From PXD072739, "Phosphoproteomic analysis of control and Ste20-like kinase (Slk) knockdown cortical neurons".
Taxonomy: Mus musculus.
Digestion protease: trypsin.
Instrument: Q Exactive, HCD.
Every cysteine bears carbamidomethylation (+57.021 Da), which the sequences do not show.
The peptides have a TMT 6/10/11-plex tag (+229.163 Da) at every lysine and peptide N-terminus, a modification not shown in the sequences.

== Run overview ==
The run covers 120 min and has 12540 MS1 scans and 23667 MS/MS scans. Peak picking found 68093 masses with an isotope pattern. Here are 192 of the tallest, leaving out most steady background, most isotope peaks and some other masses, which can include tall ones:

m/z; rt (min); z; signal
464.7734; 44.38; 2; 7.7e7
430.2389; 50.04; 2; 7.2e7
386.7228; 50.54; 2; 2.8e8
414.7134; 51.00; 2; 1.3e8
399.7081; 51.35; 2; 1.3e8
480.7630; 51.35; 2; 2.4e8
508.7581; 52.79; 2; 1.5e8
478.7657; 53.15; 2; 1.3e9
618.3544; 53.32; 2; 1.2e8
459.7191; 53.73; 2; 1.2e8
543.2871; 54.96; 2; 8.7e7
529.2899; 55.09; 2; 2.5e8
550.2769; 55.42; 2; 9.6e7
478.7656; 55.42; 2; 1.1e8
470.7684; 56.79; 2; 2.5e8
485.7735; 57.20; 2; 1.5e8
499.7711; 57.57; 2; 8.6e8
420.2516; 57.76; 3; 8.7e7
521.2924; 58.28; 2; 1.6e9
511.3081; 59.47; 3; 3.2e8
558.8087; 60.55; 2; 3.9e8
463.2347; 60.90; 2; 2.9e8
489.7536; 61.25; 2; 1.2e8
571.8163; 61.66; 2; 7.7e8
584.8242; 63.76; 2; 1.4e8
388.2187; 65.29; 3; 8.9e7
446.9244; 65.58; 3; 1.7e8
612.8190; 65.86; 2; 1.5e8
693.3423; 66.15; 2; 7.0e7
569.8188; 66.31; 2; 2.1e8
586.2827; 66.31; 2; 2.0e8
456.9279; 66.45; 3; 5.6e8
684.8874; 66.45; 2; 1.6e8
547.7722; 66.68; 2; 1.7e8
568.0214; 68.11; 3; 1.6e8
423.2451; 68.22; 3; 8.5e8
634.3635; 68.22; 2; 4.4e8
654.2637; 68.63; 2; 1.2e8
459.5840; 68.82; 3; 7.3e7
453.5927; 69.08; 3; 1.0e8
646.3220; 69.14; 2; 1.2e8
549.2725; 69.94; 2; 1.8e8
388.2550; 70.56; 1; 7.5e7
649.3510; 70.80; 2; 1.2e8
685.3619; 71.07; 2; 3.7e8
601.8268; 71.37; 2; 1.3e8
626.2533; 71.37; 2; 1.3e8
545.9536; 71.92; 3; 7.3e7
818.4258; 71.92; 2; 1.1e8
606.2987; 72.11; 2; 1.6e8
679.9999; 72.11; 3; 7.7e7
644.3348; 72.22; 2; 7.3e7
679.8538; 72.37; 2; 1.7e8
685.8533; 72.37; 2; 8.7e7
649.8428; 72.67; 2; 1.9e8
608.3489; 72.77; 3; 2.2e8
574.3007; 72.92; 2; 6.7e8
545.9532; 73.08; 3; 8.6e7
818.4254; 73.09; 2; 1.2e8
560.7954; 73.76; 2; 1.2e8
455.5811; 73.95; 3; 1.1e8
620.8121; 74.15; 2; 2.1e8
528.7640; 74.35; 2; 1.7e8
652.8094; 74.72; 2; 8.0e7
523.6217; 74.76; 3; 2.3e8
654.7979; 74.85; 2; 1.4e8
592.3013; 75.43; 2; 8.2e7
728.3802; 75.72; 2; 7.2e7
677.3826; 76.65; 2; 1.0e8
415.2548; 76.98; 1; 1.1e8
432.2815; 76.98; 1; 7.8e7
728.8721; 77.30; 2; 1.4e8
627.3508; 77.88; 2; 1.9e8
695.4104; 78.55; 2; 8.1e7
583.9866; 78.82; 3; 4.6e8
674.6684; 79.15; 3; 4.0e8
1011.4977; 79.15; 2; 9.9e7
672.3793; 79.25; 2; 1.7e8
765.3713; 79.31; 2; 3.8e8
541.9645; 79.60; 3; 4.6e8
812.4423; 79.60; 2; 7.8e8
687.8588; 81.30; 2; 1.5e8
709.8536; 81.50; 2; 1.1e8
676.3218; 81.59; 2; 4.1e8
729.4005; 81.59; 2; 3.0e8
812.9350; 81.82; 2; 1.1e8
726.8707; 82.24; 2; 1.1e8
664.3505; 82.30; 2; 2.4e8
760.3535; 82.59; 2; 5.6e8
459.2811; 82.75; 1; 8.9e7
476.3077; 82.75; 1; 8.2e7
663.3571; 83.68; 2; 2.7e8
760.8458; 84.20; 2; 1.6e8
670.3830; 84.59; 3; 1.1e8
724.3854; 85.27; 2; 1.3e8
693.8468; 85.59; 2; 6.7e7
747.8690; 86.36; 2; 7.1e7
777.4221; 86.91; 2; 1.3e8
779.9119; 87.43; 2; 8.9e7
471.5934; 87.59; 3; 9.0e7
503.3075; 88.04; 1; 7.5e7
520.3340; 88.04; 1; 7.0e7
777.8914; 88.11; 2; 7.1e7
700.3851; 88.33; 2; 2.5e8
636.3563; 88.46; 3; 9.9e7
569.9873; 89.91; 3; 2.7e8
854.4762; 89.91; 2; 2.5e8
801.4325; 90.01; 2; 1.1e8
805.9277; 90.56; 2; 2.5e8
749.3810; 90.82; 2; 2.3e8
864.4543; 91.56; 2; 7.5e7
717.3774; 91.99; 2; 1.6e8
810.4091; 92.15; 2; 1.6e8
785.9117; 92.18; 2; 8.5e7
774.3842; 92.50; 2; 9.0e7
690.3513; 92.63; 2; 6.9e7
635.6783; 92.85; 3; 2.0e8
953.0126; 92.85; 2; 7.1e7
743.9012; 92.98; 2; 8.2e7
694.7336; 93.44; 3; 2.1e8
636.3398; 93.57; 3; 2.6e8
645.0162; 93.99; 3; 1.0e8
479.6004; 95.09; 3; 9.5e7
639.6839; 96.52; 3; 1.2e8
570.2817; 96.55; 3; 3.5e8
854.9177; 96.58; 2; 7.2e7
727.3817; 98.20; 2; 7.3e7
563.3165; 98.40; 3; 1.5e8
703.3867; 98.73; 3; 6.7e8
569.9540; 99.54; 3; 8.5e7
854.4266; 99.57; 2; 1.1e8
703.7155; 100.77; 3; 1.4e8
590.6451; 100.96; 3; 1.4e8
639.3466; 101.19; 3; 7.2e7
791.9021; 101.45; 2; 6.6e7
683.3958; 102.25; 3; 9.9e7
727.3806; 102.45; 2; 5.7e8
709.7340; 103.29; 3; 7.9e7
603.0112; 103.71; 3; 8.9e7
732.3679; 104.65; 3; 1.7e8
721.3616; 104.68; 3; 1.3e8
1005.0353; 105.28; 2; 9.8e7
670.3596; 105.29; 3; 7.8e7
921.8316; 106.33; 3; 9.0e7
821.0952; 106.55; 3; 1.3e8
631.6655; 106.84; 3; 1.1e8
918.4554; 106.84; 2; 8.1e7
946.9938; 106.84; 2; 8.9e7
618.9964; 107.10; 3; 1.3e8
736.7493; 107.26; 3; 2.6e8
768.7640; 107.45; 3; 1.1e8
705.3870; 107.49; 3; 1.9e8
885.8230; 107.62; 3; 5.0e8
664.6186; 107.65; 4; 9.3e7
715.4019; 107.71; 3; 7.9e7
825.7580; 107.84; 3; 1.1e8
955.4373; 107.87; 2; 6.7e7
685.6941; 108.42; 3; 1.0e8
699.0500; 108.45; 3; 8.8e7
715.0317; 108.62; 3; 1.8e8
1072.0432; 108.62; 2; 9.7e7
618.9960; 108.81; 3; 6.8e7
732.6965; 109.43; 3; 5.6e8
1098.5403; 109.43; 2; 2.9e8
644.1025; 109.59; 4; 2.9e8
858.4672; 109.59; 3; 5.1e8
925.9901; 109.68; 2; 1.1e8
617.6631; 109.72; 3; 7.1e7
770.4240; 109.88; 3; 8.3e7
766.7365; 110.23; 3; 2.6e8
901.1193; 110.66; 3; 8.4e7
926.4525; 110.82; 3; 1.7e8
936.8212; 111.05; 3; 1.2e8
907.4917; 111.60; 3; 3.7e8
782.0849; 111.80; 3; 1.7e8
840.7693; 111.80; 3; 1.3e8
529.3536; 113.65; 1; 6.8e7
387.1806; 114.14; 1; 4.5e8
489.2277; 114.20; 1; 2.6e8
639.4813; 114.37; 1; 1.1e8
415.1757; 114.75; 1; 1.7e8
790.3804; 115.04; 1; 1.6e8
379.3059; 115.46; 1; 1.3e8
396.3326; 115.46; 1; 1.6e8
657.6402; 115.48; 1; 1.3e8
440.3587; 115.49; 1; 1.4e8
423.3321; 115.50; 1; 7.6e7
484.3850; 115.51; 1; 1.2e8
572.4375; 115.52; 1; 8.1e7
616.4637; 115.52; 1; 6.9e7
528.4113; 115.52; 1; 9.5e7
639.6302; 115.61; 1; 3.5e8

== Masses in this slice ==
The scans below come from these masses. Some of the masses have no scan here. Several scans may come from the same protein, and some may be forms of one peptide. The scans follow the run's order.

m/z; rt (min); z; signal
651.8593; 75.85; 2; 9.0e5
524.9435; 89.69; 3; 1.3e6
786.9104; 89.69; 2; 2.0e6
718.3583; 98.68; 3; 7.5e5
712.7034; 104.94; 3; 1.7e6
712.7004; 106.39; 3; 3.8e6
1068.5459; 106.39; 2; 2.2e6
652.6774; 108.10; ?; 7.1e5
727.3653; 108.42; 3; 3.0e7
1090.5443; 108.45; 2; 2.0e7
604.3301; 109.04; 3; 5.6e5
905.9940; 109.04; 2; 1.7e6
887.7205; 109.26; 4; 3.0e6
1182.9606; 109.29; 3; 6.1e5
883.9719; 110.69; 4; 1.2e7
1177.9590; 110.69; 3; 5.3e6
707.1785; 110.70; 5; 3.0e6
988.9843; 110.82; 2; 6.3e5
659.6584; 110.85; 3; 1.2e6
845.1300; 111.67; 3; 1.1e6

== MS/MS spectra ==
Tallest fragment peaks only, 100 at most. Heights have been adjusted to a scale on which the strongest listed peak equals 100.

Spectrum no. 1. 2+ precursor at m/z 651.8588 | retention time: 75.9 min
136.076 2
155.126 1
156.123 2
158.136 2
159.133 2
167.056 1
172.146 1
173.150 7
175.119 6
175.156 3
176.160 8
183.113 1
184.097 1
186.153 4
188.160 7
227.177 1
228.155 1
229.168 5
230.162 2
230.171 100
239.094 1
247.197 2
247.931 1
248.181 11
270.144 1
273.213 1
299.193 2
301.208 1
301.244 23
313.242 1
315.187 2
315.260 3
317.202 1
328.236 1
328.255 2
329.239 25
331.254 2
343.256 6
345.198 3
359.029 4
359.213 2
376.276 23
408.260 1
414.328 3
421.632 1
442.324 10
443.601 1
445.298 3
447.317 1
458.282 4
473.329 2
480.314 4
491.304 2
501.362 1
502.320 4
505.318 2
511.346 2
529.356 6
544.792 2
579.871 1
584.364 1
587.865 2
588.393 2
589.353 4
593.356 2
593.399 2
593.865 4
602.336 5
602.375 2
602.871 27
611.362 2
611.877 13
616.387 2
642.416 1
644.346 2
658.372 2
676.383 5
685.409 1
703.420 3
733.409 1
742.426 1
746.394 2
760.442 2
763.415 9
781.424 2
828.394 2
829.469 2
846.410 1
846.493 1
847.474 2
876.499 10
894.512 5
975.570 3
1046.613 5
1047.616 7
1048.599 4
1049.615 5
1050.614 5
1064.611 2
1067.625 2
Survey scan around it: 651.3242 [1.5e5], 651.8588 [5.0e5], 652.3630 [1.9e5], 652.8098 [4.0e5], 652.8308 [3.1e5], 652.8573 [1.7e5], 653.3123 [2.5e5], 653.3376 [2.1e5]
Assignment: VISSSGS(ph)K - 0.98
Source protein: Microtubule-actin cross-linking factor 1, isoforms 1/2/3/4 (Macf1, Q9QXZ0)
Fragment assignments: 230.171 (tag ion), 602.871 (parent-H3PO4(2+)), 329.239 (b1), 301.244 (a1), 376.276 (y1), 442.324 (b2), 876.499 (y7-H3PO4), 763.415 (y6-H3PO4), 529.356 (b3), 676.383 (y5-H3PO4), 589.353 (y4-H3PO4), 502.320 (y3-H3PO4), 445.298 (y2-H3PO4), 414.328 (a2), 703.420 (b5), 616.387 (b4), 760.442 (b6), 588.393 (a4), 829.469 (b7-H3PO4), 511.346 (b3-H2O), 742.426 (b6-H2O), 501.362 (a3), 685.409 (b5-H2O)

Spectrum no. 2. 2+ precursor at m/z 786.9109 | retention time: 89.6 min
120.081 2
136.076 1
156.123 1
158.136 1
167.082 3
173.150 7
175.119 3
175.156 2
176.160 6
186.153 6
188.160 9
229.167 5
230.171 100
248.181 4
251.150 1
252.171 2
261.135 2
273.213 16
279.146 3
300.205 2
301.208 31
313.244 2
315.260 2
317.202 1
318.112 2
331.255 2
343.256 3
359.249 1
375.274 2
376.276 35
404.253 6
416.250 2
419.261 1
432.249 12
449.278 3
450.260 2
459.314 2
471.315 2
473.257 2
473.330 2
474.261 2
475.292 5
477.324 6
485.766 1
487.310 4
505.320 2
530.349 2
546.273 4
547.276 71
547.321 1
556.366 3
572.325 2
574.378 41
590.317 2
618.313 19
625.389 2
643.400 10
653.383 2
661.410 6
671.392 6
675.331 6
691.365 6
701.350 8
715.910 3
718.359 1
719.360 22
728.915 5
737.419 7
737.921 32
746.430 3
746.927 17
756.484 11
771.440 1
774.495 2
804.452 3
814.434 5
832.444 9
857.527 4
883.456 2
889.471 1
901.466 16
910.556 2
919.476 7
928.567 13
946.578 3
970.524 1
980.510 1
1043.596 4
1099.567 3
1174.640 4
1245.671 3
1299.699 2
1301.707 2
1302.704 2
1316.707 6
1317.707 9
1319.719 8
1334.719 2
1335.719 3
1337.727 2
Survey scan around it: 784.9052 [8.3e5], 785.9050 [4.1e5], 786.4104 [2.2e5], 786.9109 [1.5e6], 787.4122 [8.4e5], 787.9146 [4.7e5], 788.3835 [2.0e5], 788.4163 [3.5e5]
Assignment: AMDATLS(ph)PTK - 0.98
Source protein: Microtubule-actin cross-linking factor 1, isoforms 1/2/3/4 (Macf1, Q9QXZ0)
Fragment assignments: 230.171 (tag ion), 547.276 (b3), 574.378 (y3), 376.276 (y1), 737.921 (parent-H3PO4(2+)), 301.208 (b1), 719.360 (b5), 618.313 (b4), 273.213 (a1), 901.466 (b7-H3PO4), 928.567 (y7-H3PO4), 432.249 (b2), 756.484 (y5-H3PO4), 643.400 (y4-H3PO4), 832.444 (b6), 701.350 (b5-H2O), 691.365 (a5), 477.324 (y2), 404.253 (a2), 814.434 (b6-H2O), 857.527 (y6-H3PO4), 1043.596 (y8-H3PO4), 1174.640 (y9-H3PO4), 804.452 (a6), 1099.567 (b9-H3PO4), 556.366 (y3-H2O), 590.317 (a4), 459.314 (y2-H2O), 318.112 (int MDA), 359.249 (y1-NH3)

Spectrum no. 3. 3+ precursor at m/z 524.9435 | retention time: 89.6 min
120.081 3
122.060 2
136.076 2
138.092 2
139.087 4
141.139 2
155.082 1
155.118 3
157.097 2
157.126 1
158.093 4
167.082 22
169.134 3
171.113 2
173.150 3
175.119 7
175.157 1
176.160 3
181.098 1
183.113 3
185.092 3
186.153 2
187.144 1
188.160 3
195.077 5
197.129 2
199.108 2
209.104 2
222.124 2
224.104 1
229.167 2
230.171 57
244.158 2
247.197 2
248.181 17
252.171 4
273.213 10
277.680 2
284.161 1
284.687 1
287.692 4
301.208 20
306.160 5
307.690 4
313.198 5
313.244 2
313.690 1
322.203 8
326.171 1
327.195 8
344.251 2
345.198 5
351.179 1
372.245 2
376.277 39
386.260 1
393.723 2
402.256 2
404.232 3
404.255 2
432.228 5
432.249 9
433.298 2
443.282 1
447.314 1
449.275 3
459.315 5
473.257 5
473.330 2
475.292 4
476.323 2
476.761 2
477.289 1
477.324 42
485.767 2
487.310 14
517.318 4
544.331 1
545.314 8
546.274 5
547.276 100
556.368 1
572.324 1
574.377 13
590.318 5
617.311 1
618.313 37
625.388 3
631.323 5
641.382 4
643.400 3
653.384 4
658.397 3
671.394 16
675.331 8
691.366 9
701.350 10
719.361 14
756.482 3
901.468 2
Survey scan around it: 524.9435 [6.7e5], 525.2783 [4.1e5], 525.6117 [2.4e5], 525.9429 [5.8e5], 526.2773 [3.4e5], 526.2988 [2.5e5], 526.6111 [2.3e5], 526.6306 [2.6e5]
Same neutral mass as scan 2, in a different charge state and at about the same time. Shared peaks include that scan's b1, b2, b3, b4, b5, y1, y2 and y3.
Assignment: AMDATLS(ph)PTK - 0.99
Source protein: Microtubule-actin cross-linking factor 1, isoforms 1/2/3/4 (Macf1, Q9QXZ0)
Fragment assignments: 547.276 (b3), 230.171 (tag ion), 477.324 (y2), 376.277 (y1), 618.313 (b4), 301.208 (b1), 719.361 (b5), 574.377 (y3), 701.350 (b5-H2O), 273.213 (a1), 691.366 (a5), 432.249 (b2), 322.203 (y4-H3PO4(2+)), 459.315 (y2-H2O), 590.318 (a4), 287.692 (y3(2+)), 756.482 (y5-H3PO4), 643.400 (y4-H3PO4), 171.113 (int PT-CO), 901.468 (b7-H3PO4), 404.255 (a2), 199.108 (int PT), 556.368 (y3-H2O), 181.098 (int PT-H2O)

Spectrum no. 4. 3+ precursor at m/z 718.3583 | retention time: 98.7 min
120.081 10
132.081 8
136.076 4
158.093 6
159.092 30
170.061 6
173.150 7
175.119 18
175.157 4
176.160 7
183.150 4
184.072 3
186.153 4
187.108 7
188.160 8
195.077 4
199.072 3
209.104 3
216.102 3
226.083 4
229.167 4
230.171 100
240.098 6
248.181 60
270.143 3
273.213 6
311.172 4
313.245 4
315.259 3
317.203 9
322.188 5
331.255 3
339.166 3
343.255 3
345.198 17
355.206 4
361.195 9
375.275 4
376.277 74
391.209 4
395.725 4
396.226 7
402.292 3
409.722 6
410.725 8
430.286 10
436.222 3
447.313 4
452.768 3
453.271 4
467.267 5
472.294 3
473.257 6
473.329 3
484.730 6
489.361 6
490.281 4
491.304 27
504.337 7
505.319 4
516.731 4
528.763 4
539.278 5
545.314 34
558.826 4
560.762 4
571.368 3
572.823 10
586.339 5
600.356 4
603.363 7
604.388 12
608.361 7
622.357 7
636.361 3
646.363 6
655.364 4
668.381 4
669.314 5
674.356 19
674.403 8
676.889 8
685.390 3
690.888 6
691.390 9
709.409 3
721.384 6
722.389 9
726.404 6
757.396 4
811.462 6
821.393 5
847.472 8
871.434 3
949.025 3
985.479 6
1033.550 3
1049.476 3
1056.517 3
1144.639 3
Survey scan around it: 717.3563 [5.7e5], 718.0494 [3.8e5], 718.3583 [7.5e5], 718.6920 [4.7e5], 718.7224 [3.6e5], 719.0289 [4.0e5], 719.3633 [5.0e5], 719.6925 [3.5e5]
Assignment: SIDEM(ox)NNAWENLN(deam)K - 0.99
Source protein: Microtubule-actin cross-linking factor 1, isoforms 1/2/3/4 (Macf1, Q9QXZ0)
Fragment assignments: 230.171 (tag ion), 376.277 (y1), 545.314 (b3), 159.092 (Imm-W), 491.304 (y2), 674.356 (b4), 604.388 (y3), 430.286 (b2), 317.203 (b1), 847.472 (y5), 985.479 (b7-CH4SO), 646.363 (a4), 821.393 (b5), 757.396 (b5-CH4SO), 871.434 (b6-CH4SO), 1056.517 (b8-CH4SO), 1049.476 (b7), 402.292 (a2), 1033.550 (y6)

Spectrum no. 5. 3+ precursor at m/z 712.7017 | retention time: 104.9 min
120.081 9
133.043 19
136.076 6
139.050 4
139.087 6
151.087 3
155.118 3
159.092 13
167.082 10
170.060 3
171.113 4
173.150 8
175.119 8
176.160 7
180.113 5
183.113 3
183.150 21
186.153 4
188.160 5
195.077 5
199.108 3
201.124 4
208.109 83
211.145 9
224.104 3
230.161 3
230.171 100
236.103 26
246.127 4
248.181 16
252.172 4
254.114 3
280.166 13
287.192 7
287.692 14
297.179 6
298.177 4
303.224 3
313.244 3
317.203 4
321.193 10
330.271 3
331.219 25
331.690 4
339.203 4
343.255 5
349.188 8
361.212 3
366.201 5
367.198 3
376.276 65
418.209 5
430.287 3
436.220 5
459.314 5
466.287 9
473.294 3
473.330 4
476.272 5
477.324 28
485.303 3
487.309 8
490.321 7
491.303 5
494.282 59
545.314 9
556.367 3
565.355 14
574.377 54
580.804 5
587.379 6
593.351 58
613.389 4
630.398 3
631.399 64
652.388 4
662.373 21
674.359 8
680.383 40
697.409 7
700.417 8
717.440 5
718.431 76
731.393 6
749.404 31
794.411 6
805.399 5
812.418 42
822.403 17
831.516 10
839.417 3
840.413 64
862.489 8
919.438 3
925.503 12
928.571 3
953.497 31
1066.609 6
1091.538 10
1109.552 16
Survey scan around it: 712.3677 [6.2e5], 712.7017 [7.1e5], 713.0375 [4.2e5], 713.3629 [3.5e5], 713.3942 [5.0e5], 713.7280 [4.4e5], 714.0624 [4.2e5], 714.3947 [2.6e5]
Relative to scan 4, the neutral mass is about 16.97 Da lighter. Recurring here: that scan's b1, b2, b3, b4 and y1.
Assignment: SIDEMNNAWENLNK - 0.90
Source protein: Microtubule-actin cross-linking factor 1, isoforms 1/2/3/4 (Macf1, Q9QXZ0)
Fragment assignments: 230.171 (tag ion), 376.276 (y1), 159.092 (Imm-W), 545.314 (b3), 674.359 (b4), 700.417 (y4-NH3), 490.321 (y2), 717.440 (y4), 805.399 (b5), 317.203 (b1), 430.287 (b2), 473.294 (y2-NH3), 919.438 (b6)

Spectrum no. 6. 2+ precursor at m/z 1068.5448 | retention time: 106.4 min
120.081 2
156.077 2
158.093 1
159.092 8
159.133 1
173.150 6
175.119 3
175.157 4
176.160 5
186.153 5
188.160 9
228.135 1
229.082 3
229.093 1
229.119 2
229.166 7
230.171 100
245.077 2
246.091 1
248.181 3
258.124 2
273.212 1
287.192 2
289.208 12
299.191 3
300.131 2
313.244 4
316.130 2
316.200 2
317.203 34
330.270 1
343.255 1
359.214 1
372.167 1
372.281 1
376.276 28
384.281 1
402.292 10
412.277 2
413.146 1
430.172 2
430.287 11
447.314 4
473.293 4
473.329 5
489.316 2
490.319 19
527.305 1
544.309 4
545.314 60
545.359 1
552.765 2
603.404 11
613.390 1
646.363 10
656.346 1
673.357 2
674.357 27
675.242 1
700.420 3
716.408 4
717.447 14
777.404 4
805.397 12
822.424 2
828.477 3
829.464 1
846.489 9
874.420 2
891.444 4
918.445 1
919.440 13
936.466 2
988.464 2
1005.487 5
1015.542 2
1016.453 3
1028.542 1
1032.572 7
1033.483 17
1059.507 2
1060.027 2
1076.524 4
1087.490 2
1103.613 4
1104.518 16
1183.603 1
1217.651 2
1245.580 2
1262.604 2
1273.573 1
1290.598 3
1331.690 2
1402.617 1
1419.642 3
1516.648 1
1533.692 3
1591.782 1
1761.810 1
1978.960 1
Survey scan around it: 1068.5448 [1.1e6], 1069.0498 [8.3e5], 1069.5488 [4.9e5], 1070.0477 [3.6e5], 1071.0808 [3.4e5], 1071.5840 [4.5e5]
Same neutral mass as scan 5, at another charge. Shared peaks include that scan's b2, b3, b4, b5, b6, y1, y2 and y4.
Assignment: SIDEMNNAWENLNK - 0.99
Source protein: Microtubule-actin cross-linking factor 1, isoforms 1/2/3/4 (Macf1, Q9QXZ0)
Fragment assignments: 230.171 (tag ion), 545.314 (b3), 317.203 (b1), 376.276 (y1), 674.357 (b4), 490.319 (y2), 1033.483 (b7), 1104.518 (b8), 717.447 (y4), 919.440 (b6), 289.208 (a1), 805.397 (b5), 603.404 (y3), 430.287 (b2), 402.292 (a2), 646.363 (a4), 846.489 (y5), 159.092 (Imm-W), 1032.572 (y6), 1005.487 (a7), 473.293 (y2-NH3), 1076.524 (a8), 1103.613 (y7), 777.404 (a5), 891.444 (a6), 1419.642 (b10), 1533.692 (b11), 1290.598 (b9), 828.477 (y5-H2O), 700.420 (y4-NH3), 1016.453 (b7-NH3), 1262.604 (a9), 1217.651 (y8), 1087.490 (b8-NH3), 412.277 (b2-H2O), 245.077 (int DE), 300.131 (int NNA), 1060.027 (parent-NH3(2+)), 258.124 (int AW), 430.172 (int WEN), 1015.542 (y6-NH3), 316.130 (int WE), 1331.690 (y9), 229.119 (int ID), 1273.573 (b9-NH3), 1402.617 (b10-NH3), 229.093 (int NN), 527.305 (b3-H2O), 1516.648 (b11-NH3), 1591.782 (y11), 246.091 (int MN), 228.135 (int NL), 372.167 (int NAW), 656.346 (b4-H2O), 829.464 (y5-NH3)

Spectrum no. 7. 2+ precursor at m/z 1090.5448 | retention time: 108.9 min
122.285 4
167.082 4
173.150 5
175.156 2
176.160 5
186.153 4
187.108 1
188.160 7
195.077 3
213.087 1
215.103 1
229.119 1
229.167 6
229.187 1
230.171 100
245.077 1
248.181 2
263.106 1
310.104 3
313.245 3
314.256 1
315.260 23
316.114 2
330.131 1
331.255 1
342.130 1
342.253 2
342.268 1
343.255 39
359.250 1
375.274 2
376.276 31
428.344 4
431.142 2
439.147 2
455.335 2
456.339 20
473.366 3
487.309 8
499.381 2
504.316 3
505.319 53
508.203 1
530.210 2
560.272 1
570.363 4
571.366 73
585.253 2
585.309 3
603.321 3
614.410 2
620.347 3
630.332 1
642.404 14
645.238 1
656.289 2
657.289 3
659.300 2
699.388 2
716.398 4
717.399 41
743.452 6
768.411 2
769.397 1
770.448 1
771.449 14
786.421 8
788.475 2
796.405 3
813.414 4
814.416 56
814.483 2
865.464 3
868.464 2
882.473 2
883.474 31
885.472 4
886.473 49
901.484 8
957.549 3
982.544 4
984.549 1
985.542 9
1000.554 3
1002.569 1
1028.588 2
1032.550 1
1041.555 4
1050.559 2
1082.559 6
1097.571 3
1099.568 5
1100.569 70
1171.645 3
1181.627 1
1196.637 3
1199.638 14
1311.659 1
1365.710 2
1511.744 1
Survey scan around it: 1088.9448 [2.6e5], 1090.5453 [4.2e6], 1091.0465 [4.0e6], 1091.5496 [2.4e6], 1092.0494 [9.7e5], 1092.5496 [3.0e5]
Assignment: LLDAEDVDVPS(ph)PDEK - 0.99
Source protein: Microtubule-actin cross-linking factor 1, isoforms 1/2/3/4 (Macf1, Q9QXZ0)
Fragment assignments: 230.171 (tag ion), 571.366 (b3), 1100.569 (b8), 505.319 (y2), 886.473 (b6), 717.399 (y4), 343.255 (b1), 376.276 (y1), 883.474 (y6-H3PO4), 315.260 (a1), 456.339 (b2), 771.449 (b5), 642.404 (b4), 1199.638 (b9), 985.542 (b7), 786.421 (y5-H3PO4), 487.309 (y2-H2O), 1082.559 (b8-H2O), 743.452 (a5), 982.544 (y7-H3PO4), 1041.555 (parent-H3PO4(2+)), 428.344 (a2), 620.347 (y3), 1171.645 (a9), 1097.571 (y8-H3PO4), 1196.637 (y9-H3PO4), 603.321 (y3-NH3), 957.549 (a7), 316.114 (int DAE), 868.464 (b6-H2O), 699.388 (y4-H2O), 1365.710 (b11-H3PO4), 431.142 (int DAED), 614.410 (a4), 213.087 (int PD), 187.108 (int DV-CO), 1511.744 (y12-H3PO4), 1311.659 (y10-H3PO4), 330.131 (int DVD), 342.130 (int PDE), 245.077 (int ED), 229.119 (int LD), 359.250 (y1-NH3), 215.103 (int DV), 1181.627 (b9-H2O)

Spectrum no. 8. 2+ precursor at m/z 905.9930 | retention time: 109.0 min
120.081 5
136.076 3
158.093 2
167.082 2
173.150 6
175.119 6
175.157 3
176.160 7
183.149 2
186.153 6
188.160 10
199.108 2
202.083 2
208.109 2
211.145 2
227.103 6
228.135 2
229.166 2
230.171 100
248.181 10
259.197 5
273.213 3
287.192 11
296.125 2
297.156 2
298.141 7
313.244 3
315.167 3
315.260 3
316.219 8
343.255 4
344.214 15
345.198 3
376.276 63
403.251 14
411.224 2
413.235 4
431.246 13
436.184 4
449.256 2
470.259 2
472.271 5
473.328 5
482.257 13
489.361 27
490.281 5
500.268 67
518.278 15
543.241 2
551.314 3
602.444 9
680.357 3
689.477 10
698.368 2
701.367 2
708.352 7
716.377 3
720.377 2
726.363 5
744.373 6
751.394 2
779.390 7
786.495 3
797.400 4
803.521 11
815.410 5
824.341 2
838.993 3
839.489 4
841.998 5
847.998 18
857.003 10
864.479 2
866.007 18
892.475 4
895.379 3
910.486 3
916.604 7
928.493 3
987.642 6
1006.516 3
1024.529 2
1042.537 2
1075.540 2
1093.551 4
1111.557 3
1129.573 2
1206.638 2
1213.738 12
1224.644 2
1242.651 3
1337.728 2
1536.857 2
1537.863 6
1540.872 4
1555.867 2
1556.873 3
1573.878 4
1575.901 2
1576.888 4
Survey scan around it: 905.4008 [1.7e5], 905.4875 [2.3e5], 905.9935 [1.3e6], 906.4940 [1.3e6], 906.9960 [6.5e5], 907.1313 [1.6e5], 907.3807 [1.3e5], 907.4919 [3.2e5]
Assignment: GGSS(ph)PEALNSLLK - 0.99
Source protein: Microtubule-actin cross-linking factor 1, isoforms 1/2/3/4 (Macf1, Q9QXZ0)
Fragment assignments: 230.171 (tag ion), 500.268 (b4-H3PO4), 376.276 (y1), 489.361 (y2), 344.214 (b2), 403.251 (a3), 431.246 (b3), 1213.738 (y9), 287.192 (b1), 803.521 (y5), 689.477 (y4), 857.003 (parent-H3PO4(2+)), 602.444 (y3), 316.219 (a2), 298.141 (int PEA), 916.604 (y6), 987.642 (y7), 227.103 (int PE), 726.363 (b6-H3PO4), 259.197 (a1), 797.400 (b7-H3PO4), 413.235 (b3-H2O), 315.167 (int LNS), 895.379 (b7), 910.486 (b8-H3PO4), 786.495 (y5-NH3), 1111.557 (b10-H3PO4), 411.224 (int PEAL), 202.083 (int NS), 297.156 (int LNS-H2O), 824.341 (b6), 199.108 (int PE-CO), 228.135 (int LN), 1024.529 (b9-H3PO4), 1337.728 (b12-H3PO4), 1224.644 (b11-H3PO4)

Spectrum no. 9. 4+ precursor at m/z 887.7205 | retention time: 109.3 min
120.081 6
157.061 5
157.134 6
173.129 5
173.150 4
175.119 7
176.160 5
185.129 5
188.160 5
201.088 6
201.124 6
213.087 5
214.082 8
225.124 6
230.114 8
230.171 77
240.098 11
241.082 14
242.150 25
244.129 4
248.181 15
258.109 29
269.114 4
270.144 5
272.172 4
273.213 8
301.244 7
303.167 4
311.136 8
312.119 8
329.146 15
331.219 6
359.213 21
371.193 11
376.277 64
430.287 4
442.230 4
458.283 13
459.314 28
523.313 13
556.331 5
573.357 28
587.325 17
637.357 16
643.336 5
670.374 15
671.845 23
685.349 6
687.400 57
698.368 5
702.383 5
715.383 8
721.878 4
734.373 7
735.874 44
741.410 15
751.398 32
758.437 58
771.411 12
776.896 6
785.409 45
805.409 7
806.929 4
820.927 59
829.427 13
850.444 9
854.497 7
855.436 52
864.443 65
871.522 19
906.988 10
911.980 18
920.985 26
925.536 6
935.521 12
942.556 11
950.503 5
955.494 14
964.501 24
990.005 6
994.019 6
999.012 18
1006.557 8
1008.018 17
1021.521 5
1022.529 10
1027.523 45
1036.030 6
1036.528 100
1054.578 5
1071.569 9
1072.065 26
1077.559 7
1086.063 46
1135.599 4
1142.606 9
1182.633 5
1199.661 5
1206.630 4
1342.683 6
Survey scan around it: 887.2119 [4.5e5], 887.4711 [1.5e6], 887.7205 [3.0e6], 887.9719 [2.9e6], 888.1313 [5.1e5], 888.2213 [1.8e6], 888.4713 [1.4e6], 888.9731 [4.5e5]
Assignment: EVEQNLERDQVASLSSGVIQEALANNM(ox)K isolated at M+1 - 0.99
Source protein: Microtubule-actin cross-linking factor 1, isoforms 1/2/3/4 (Macf1, Q9QXZ0)
Fragment assignments: 1036.528 (b17(2+)), 230.171 (tag ion), 864.443 (b13(2+)), 376.277 (y1), 820.927 (b12(2+)), 758.437 (y5-CH4SO), 687.400 (y4-CH4SO), 855.436 (b13-H2O(2+)), 1086.063 (b18(2+)), 785.409 (b11(2+)), 1027.523 (b17-H2O(2+)), 735.874 (b10(2+)), 751.398 (y4), 258.109 (int EQ), 573.357 (y3-CH4SO), 459.314 (y2-CH4SO), 920.985 (b14(2+)), 242.150 (int IQ), 964.501 (b15(2+)), 671.845 (b9(2+)), 359.213 (b1), 871.522 (y6-CH4SO), 911.980 (b14-H2O(2+)), 999.012 (b16-H2O(2+)), 1008.018 (b16(2+)), 587.325 (b3), 637.357 (y3), 329.146 (int QEA), 955.494 (b15-H2O(2+)), 458.283 (b2), 523.313 (y2), 829.427 (b5), 935.521 (y6), 942.556 (y7-CH4SO), 371.193 (int IQE), 240.098 (int EQ-H2O), 1142.606 (b19(2+)), 715.383 (b4), 1006.557 (y7), 311.136 (int QEA-H2O), 230.114 (int EQ-CO), 805.409 (y5-NH3), 1077.559 (b18-NH3(2+)), 734.373 (y4-NH3), 1342.683 (b9), 331.219 (a1), 201.124 (int SL), 157.134 (int AL-CO), 201.088 (int EA), 776.896 (b11-NH3(2+)), 173.129 (int SL-CO), 185.129 (int AL), 1199.661 (y9-CH4SO), 430.287 (a2), 244.129 (int SGV), 1135.599 (y8), 1206.630 (b20(2+)), 442.230 (int IQEA)

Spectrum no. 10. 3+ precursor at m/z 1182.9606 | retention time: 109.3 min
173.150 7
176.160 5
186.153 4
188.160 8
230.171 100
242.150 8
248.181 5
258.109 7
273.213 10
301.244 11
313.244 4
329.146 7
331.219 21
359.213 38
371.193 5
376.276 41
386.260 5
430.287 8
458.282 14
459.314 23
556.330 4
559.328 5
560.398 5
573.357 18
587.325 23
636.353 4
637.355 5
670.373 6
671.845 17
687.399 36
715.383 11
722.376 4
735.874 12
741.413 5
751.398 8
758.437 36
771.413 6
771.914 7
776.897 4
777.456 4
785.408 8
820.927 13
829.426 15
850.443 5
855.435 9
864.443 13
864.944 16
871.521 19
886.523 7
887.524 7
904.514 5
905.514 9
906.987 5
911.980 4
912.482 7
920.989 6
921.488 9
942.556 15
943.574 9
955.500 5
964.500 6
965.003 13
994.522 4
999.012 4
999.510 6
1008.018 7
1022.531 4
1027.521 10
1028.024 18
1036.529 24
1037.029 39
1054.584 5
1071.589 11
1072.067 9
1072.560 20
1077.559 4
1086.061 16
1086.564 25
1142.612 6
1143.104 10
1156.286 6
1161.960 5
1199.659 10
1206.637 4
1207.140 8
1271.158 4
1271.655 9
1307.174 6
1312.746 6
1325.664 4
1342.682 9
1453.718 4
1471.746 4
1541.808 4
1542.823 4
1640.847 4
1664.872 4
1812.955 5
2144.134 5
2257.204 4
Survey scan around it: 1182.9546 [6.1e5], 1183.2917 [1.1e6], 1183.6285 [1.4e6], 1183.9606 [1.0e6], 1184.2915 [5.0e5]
Assignment: EVEQNLERDQVASLSSGVIQEALANNM(ox)K - 0.99
Source protein: Microtubule-actin cross-linking factor 1, isoforms 1/2/3/4 (Macf1, Q9QXZ0)
Fragment assignments: 230.171 (tag ion), 376.276 (y1), 1037.029 (b17(2+) iso1), 359.213 (b1), 758.437 (y5-CH4SO), 687.399 (y4-CH4SO), 1086.564 (b18(2+) iso1), 1036.529 (b17(2+)), 459.314 (y2-CH4SO), 587.325 (b3), 331.219 (a1), 871.521 (y6-CH4SO), 1028.024 (b17-NH3(2+)), 573.357 (y3-CH4SO), 671.845 (b9(2+)), 864.944 (b13(2+) iso1), 1086.061 (b18(2+)), 829.426 (b5), 942.556 (y7-CH4SO), 458.282 (b2), 820.927 (b12(2+)), 864.443 (b13(2+)), 965.003 (b15(2+) iso1), 735.874 (b10(2+)), 715.383 (b4), 1143.104 (b19(2+) iso1), 1027.521 (b17-H2O(2+)), 1199.659 (y9-CH4SO), 1271.655 (b21(2+) iso1), 921.488 (b14(2+) iso1), 1342.682 (b9), 855.435 (b13-H2O(2+)), 1207.140 (b20(2+) iso1), 785.408 (b11(2+)), 751.398 (y4), 430.287 (a2), 1008.018 (b16(2+)), 912.482 (b14-H2O(2+) iso1), 329.146 (int QEA), 1142.612 (b19(2+)), 1312.746 (y10-CH4SO), 964.500 (b15(2+)), 920.989 (b14(2+)), 999.510 (b16-NH3(2+)), 371.193 (int IQE), 559.328 (a3), 637.355 (y3), 955.500 (b15-H2O(2+)), 1206.637 (b20(2+)), 1271.158 (b21(2+)), 1325.664 (b9-NH3), 1640.847 (b12), 1077.559 (b18-NH3(2+)), 999.012 (b16-H2O(2+)), 911.980 (b14-H2O(2+)), 1453.718 (b10-NH3), 776.897 (b11-NH3(2+))

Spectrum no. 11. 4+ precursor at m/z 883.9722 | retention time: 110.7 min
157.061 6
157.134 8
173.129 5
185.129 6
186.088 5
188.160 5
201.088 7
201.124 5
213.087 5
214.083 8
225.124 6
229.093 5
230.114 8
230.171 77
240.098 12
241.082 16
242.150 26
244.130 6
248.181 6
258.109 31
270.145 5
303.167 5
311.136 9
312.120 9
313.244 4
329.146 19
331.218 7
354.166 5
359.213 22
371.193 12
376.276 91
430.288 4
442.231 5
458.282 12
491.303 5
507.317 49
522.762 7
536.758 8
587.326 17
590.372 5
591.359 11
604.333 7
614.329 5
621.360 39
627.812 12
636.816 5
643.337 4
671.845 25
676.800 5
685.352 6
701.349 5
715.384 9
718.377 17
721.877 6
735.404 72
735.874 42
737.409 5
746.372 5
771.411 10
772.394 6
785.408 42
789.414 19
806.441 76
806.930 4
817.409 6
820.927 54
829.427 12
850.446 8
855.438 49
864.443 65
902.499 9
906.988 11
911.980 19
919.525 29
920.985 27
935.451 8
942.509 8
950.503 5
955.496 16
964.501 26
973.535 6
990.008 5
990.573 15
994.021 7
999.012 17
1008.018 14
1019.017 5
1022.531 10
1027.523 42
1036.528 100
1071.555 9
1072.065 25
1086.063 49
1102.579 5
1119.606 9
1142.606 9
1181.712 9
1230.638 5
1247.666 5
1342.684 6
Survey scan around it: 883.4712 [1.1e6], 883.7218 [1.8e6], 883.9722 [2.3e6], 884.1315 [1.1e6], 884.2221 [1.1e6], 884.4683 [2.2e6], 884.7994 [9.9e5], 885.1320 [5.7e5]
Assignment: EVEQNLERDQVASLSSGVIQEALANNMK isolated at M+2 - 0.99
Source protein: Microtubule-actin cross-linking factor 1, isoforms 1/2/3/4 (Macf1, Q9QXZ0)
Fragment assignments: 1036.528 (b17(2+)), 376.276 (y1), 230.171 (tag ion), 806.441 (y5), 735.404 (y4), 864.443 (b13(2+)), 820.927 (b12(2+)), 507.317 (y2), 1086.063 (b18(2+)), 855.438 (b13-H2O(2+)), 785.408 (b11(2+)), 1027.523 (b17-H2O(2+)), 735.874 (b10(2+)), 621.360 (y3), 258.109 (int EQ), 919.525 (y6), 920.985 (b14(2+)), 964.501 (b15(2+)), 242.150 (int IQ), 671.845 (b9(2+)), 359.213 (b1), 789.414 (y5-NH3), 911.980 (b14-H2O(2+)), 329.146 (int QEA), 587.326 (b3), 718.377 (y4-NH3), 999.012 (b16-H2O(2+)), 955.496 (b15-H2O(2+)), 1008.018 (b16(2+)), 458.282 (b2), 371.193 (int IQE), 240.098 (int EQ-H2O), 829.427 (b5), 1142.606 (b19(2+)), 1119.606 (y8), 1071.555 (b7), 311.136 (int QEA-H2O), 902.499 (y15(2+)), 715.384 (b4), 157.134 (int AL-CO), 230.114 (int EQ-CO), 942.509 (b6), 604.333 (y3-NH3), 331.218 (a1), 201.088 (int EA), 185.129 (int AL), 973.535 (y7-NH3), 1342.684 (b9), 244.130 (int SGV), 1247.666 (y9), 201.124 (int SL), 186.088 (int AN), 173.129 (int SL-CO), 1102.579 (y8-NH3), 229.093 (int NN), 442.231 (int IQEA), 614.329 (b8(2+)), 430.288 (a2)

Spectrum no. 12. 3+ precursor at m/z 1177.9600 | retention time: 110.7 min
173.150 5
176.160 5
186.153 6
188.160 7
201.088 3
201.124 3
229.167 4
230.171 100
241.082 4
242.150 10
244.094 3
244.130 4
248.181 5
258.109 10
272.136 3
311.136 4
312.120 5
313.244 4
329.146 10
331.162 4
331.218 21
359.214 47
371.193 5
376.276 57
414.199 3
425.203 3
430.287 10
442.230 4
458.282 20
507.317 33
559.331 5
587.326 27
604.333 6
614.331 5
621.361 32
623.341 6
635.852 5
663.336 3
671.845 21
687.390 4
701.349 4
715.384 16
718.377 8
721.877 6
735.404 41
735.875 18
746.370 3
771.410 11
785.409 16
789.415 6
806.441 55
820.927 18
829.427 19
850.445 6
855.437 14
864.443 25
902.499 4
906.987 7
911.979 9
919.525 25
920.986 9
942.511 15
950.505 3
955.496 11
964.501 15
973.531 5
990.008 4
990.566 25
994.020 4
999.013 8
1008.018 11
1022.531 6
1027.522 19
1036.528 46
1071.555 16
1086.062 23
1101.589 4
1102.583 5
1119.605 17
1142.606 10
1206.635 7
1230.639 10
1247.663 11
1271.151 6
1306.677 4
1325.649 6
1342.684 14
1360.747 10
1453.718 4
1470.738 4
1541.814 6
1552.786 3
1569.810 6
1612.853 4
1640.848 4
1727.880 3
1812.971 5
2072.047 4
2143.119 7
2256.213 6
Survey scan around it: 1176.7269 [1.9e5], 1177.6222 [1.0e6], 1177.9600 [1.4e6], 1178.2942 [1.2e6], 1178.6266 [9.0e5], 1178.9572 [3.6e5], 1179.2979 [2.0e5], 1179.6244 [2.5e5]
Assignment: EVEQNLERDQVASLSSGVIQEALANNMK isolated at M+1 - 0.99
Source protein: Microtubule-actin cross-linking factor 1, isoforms 1/2/3/4 (Macf1, Q9QXZ0)
Fragment assignments: 230.171 (tag ion), 376.276 (y1), 806.441 (y5), 359.214 (b1), 1036.528 (b17(2+)), 735.404 (y4), 507.317 (y2), 621.361 (y3), 587.326 (b3), 919.525 (y6), 864.443 (b13(2+)), 990.566 (y7), 1086.062 (b18(2+)), 671.845 (b9(2+)), 331.218 (a1), 458.282 (b2), 829.427 (b5), 1027.522 (b17-H2O(2+)), 820.927 (b12(2+)), 735.875 (b10(2+)), 1119.605 (y8), 785.409 (b11(2+)), 1071.555 (b7), 715.384 (b4), 964.501 (b15(2+)), 942.511 (b6), 855.437 (b13-H2O(2+)), 1342.684 (b9), 1247.663 (y9), 955.496 (b15-H2O(2+)), 1008.018 (b16(2+)), 329.146 (int QEA), 1142.606 (b19(2+)), 258.109 (int EQ), 1360.747 (y10), 242.150 (int IQ), 430.287 (a2), 920.986 (b14(2+)), 911.979 (b14-H2O(2+)), 999.013 (b16-H2O(2+)), 718.377 (y4-NH3), 1206.635 (b20(2+)), 789.415 (y5-NH3), 1569.810 (b11), 1541.814 (a11), 1271.151 (b21(2+)), 604.333 (y3-NH3), 1325.649 (b9-NH3), 559.331 (a3), 371.193 (int IQE), 973.531 (y7-NH3), 614.331 (b8(2+)), 1102.583 (y8-NH3), 1612.853 (a12), 902.499 (y15(2+)), 331.162 (int SSGV), 442.230 (int IQEA), 311.136 (int QEA-H2O), 1453.718 (b10-NH3), 687.390 (a4), 1101.589 (y8-H2O), 2072.047 (b17), 1470.738 (b10), 1306.677 (b22(2+)), 1640.848 (b12), 244.130 (int SGV), 272.136 (int RD), 1727.880 (b13), 663.336 (b9-NH3(2+)), 414.199 (int DQVA), 1552.786 (b11-NH3), 201.088 (int EA), 244.094 (int DQ), 201.124 (int SL)

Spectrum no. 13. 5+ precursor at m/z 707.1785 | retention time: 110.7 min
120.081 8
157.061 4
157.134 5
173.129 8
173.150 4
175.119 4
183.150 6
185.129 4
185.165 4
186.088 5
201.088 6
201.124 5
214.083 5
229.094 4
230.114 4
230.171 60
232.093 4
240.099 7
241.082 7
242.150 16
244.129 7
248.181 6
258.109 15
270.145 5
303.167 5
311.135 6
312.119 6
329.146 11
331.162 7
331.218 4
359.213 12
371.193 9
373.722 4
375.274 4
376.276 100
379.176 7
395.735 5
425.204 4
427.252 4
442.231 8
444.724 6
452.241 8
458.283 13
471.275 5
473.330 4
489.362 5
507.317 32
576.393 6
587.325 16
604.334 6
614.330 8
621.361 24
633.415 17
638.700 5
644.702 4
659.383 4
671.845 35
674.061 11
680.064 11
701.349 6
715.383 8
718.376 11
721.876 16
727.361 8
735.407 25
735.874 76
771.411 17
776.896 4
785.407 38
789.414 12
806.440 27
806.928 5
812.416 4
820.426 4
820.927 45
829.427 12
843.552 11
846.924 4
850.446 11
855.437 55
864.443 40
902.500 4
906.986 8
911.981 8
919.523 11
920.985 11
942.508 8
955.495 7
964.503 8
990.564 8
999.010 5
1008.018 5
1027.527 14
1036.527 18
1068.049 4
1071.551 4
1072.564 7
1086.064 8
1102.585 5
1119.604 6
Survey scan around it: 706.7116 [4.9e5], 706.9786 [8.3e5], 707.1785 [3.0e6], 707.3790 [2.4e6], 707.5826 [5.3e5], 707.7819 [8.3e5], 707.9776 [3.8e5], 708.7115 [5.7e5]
Assignment: EVEQNLERDQVASLSSGVIQEALANNMK isolated at M+1 - 0.98
Source protein: Microtubule-actin cross-linking factor 1, isoforms 1/2/3/4 (Macf1, Q9QXZ0)
Fragment assignments: 376.276 (y1), 735.874 (b10(2+)), 230.171 (tag ion), 855.437 (b13-H2O(2+)), 820.927 (b12(2+)), 864.443 (b13(2+)), 785.407 (b11(2+)), 671.845 (b9(2+)), 507.317 (y2), 806.440 (y5), 735.407 (y4), 621.361 (y3), 1036.527 (b17(2+)), 587.325 (b3), 242.150 (int IQ), 258.109 (int EQ), 1027.527 (b17-H2O(2+)), 458.283 (b2), 789.414 (y5-NH3), 829.427 (b5), 359.213 (b1), 329.146 (int QEA), 718.376 (y4-NH3), 920.985 (b14(2+)), 919.523 (y6), 371.193 (int IQE), 1086.064 (b18(2+)), 911.981 (b14-H2O(2+)), 442.231 (int IQEA), 990.564 (y7), 715.383 (b4), 964.503 (b15(2+)), 614.330 (b8(2+)), 173.129 (int SL-CO), 942.508 (b6), 727.361 (b10-NH3(2+)), 240.099 (int EQ-H2O), 244.129 (int SGV), 955.495 (b15-H2O(2+)), 1072.564 (b7 iso1), 331.162 (int SSGV), 1119.604 (y8), 311.135 (int QEA-H2O), 201.088 (int EA), 604.334 (y3-NH3), 999.010 (b16-H2O(2+)), 214.083 (int SSG-H2O), 1102.585 (y8-NH3), 186.088 (int AN), 157.134 (int AL-CO), 201.124 (int SL), 1008.018 (b16(2+)), 185.129 (int AL), 776.896 (b11-NH3(2+)), 902.500 (y15(2+)), 812.416 (b12-NH3(2+)), 1071.551 (b7), 331.218 (a1), 229.094 (int NN), 232.093 (int SSG), 230.114 (int EQ-CO)

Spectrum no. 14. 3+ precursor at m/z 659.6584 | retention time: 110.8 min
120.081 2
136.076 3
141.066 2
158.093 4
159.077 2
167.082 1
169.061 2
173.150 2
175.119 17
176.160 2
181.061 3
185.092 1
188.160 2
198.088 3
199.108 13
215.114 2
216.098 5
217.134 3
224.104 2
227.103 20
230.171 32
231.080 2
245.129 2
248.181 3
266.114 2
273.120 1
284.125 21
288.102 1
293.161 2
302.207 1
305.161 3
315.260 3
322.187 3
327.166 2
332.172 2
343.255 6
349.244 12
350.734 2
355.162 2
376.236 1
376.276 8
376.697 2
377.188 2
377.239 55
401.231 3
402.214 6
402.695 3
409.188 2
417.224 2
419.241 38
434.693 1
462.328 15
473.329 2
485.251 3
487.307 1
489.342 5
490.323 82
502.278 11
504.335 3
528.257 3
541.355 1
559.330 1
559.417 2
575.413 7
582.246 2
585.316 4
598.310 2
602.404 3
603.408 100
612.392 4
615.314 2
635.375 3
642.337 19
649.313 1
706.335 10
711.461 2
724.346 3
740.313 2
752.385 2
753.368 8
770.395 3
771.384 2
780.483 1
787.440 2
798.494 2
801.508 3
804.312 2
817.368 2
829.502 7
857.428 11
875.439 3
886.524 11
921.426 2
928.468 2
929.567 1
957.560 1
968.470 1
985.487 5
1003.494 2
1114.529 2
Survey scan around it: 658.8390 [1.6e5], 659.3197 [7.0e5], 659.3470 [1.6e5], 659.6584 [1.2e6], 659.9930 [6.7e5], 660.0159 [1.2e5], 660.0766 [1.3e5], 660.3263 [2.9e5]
Assignment: FILPEGASQGM(ox)T(ph)PFR isolated at M+1 - 0.98
Source protein: Microtubule-actin cross-linking factor 1, isoforms 1/2/3/4 (Macf1, Q9QXZ0)
Fragment assignments: 603.408 (b3), 490.323 (b2), 377.239 (b1), 419.241 (y3), 230.171 (tag ion), 284.125 (int PEG), 227.103 (int PE), 175.119 (y1), 462.328 (a2), 199.108 (int PE-CO), 349.244 (a1), 502.278 (y4-H3PO4), 886.524 (b6), 706.335 (y6-H3PO4), 575.413 (a3), 829.502 (b5), 402.214 (y3-NH3), 216.098 (int SQ), 158.093 (y1-NH3), 198.088 (int SQ-H2O), 322.187 (y2), 217.134 (int PF-CO), 801.508 (a5), 305.161 (y2-NH3), 401.231 (y3-H2O), 245.129 (int PF), 740.313 (y6-CH4SO), 120.081 (Imm-F), 921.426 (y8-H3PO4), 355.162 (int PEGA), 141.066 (int AS-H2O), 804.312 (y6), 266.114 (int PEG-H2O), 159.077 (int AS), 582.246 (y4-H2O), 929.567 (a7), 649.313 (y5-H3PO4), 957.560 (b7), 273.120 (int SQG)

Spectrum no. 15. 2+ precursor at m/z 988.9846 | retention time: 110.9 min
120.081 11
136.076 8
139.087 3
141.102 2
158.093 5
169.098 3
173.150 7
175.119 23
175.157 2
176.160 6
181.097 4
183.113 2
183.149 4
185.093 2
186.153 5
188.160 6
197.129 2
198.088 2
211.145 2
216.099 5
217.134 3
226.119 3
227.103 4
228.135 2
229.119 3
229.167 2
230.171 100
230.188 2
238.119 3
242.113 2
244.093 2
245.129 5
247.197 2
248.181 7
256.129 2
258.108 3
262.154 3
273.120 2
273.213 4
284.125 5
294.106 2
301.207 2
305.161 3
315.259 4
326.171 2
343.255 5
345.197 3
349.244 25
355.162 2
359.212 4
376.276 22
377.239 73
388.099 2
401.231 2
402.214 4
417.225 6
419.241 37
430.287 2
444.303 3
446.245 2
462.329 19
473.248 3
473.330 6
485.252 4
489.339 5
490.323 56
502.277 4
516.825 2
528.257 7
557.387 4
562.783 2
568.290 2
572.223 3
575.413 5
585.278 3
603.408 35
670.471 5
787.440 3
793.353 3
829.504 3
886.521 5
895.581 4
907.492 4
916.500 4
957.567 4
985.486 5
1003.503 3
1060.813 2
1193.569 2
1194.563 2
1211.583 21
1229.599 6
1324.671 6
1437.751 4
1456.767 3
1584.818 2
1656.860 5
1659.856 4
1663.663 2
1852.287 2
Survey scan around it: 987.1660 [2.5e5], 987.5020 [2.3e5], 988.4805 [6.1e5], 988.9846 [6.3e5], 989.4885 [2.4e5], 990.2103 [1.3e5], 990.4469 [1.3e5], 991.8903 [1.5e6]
Assignment: FILPEGASQGM(ox)T(ph)PFR isolated at M+1 - 0.65; else FILPEGAS(ph)QGM(ox)TPFR isolated at M+1 - 0.15; else another sequence or form - 0.20
These differ only in where the modification sits.
Source protein: Microtubule-actin cross-linking factor 1, isoforms 1/2/3/4 (Macf1, Q9QXZ0), if the peptide is right
Fragment assignments for the first candidate: 230.171 (tag ion), 377.239 (b1), 490.323 (b2), 419.241 (y3), 603.408 (b3), 349.244 (a1), 175.119 (y1), 462.329 (a2), 120.081 (Imm-F), 245.129 (int PF), 158.093 (y1-NH3), 886.521 (b6), 284.125 (int PEG), 575.413 (a3), 216.099 (int SQ), 402.214 (y3-NH3), 957.567 (b7), 502.277 (y4-H3PO4), 227.103 (int PE), 183.149 (int LP-CO), 829.504 (b5), 258.108 (int EGA), 305.161 (y2-NH3), 217.134 (int PF-CO), 211.145 (int LP), 273.120 (int SQG), 355.162 (int PEGA), 401.231 (y3-H2O), 198.088 (int SQ-H2O)

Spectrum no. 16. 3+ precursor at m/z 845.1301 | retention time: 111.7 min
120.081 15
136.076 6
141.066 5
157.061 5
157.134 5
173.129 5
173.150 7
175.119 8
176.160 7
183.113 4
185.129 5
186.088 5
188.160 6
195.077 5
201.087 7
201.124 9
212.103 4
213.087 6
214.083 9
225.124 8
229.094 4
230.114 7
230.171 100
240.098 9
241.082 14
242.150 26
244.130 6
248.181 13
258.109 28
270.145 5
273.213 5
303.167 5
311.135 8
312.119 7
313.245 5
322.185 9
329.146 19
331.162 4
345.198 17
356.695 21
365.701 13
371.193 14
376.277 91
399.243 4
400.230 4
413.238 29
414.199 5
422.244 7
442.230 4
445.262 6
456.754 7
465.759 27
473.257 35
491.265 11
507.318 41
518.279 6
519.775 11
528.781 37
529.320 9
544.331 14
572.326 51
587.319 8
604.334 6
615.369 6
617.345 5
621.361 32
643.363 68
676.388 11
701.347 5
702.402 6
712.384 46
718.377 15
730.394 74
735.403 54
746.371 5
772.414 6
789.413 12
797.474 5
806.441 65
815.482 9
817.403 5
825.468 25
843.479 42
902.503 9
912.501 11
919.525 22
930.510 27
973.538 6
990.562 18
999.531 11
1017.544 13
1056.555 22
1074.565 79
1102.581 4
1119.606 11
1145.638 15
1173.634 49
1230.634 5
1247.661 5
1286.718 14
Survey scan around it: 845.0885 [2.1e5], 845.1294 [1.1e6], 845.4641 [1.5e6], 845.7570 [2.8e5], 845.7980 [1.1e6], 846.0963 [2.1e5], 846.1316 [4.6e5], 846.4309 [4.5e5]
Assignment: DQVASLSSGVIQEALANNMK - 0.99
Source protein: Microtubule-actin cross-linking factor 1, isoforms 1/2/3/4 (Macf1, Q9QXZ0)
Fragment assignments: 230.171 (tag ion), 376.277 (y1), 1074.565 (b9), 730.394 (b5), 643.363 (b4), 806.441 (y5), 735.403 (y4), 572.326 (b3), 1173.634 (b10), 712.384 (b5-H2O), 843.479 (b6), 507.318 (y2), 473.257 (b2), 621.361 (y3), 258.109 (int QE), 930.510 (b7), 242.150 (int IQ), 825.468 (b6-H2O), 1056.555 (b9-H2O), 919.525 (y6), 329.146 (int QEA), 990.562 (y7), 345.198 (b1), 1145.638 (a10), 718.377 (y4-NH3), 544.331 (a3), 371.193 (int IQE), 1286.718 (b11), 1017.544 (b8), 789.413 (y5-NH3), 1119.606 (y8), 999.531 (b8-H2O), 912.501 (b7-H2O), 902.503 (y15(2+)), 815.482 (a6), 240.098 (int QE-H2O), 201.124 (int SL), 311.135 (int QEA-H2O), 201.087 (int EA), 230.114 (int QE-CO), 615.369 (a4), 445.262 (a2), 973.538 (y7-NH3), 702.402 (a5), 244.130 (int SGV), 604.334 (y3-NH3), 157.134 (int AL-CO), 1230.634 (y9-NH3), 173.129 (int SL-CO), 1247.661 (y9), 186.088 (int AN), 185.129 (int AL), 1102.581 (y8-NH3), 229.094 (int NN), 183.113 (int SL-H2O), 442.230 (int IQEA), 331.162 (int SSGV)

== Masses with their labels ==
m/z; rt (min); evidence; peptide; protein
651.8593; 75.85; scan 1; VISSSGS(ph)K; Macf1
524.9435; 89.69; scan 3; AMDATLS(ph)PTK; Macf1
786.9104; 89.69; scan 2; AMDATLS(ph)PTK; Macf1
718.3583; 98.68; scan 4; SIDEM(ox)NNAWENLN(deam)K; Macf1
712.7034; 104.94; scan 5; SIDEMNNAWENLNK; Macf1
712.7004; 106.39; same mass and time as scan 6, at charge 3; SIDEMNNAWENLNK; Macf1
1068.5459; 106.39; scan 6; SIDEMNNAWENLNK; Macf1
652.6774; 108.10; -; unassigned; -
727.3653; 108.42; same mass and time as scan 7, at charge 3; LLDAEDVDVPS(ph)PDEK; Macf1
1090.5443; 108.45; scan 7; LLDAEDVDVPS(ph)PDEK; Macf1
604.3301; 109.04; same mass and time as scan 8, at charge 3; GGSS(ph)PEALNSLLK; Macf1
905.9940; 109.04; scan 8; GGSS(ph)PEALNSLLK; Macf1
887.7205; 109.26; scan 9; EVEQNLERDQVASLSSGVIQEALANNM(ox)K isolated at M+1; Macf1
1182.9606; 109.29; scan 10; EVEQNLERDQVASLSSGVIQEALANNM(ox)K; Macf1
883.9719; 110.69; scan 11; EVEQNLERDQVASLSSGVIQEALANNMK isolated at M+2; Macf1
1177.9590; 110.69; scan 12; EVEQNLERDQVASLSSGVIQEALANNMK isolated at M+1; Macf1
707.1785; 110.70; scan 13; EVEQNLERDQVASLSSGVIQEALANNMK isolated at M+1; Macf1
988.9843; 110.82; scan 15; FILPEGASQGM(ox)T(ph)PFR isolated at M+1 (uncertain); Macf1, if the peptide is right
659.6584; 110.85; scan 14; FILPEGASQGM(ox)T(ph)PFR isolated at M+1; Macf1
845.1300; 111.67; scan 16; DQVASLSSGVIQEALANNMK; Macf1

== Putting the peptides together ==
- Scans 1, 2, 3, 4, 5, 6, 7, 8, 9, 10, 11, 12, 13, 14 and 16: 8 peptides of Microtubule-actin cross-linking factor 1, isoforms 1/2/3/4 (Macf1, Q9QXZ0). These scans cover residues 270-284, 3873-3885, 4092-4119, 4452-4461, 6042-6055, 7168-7182 and 7227-7234 of its 7354 residues. Scan 15 may belong here too.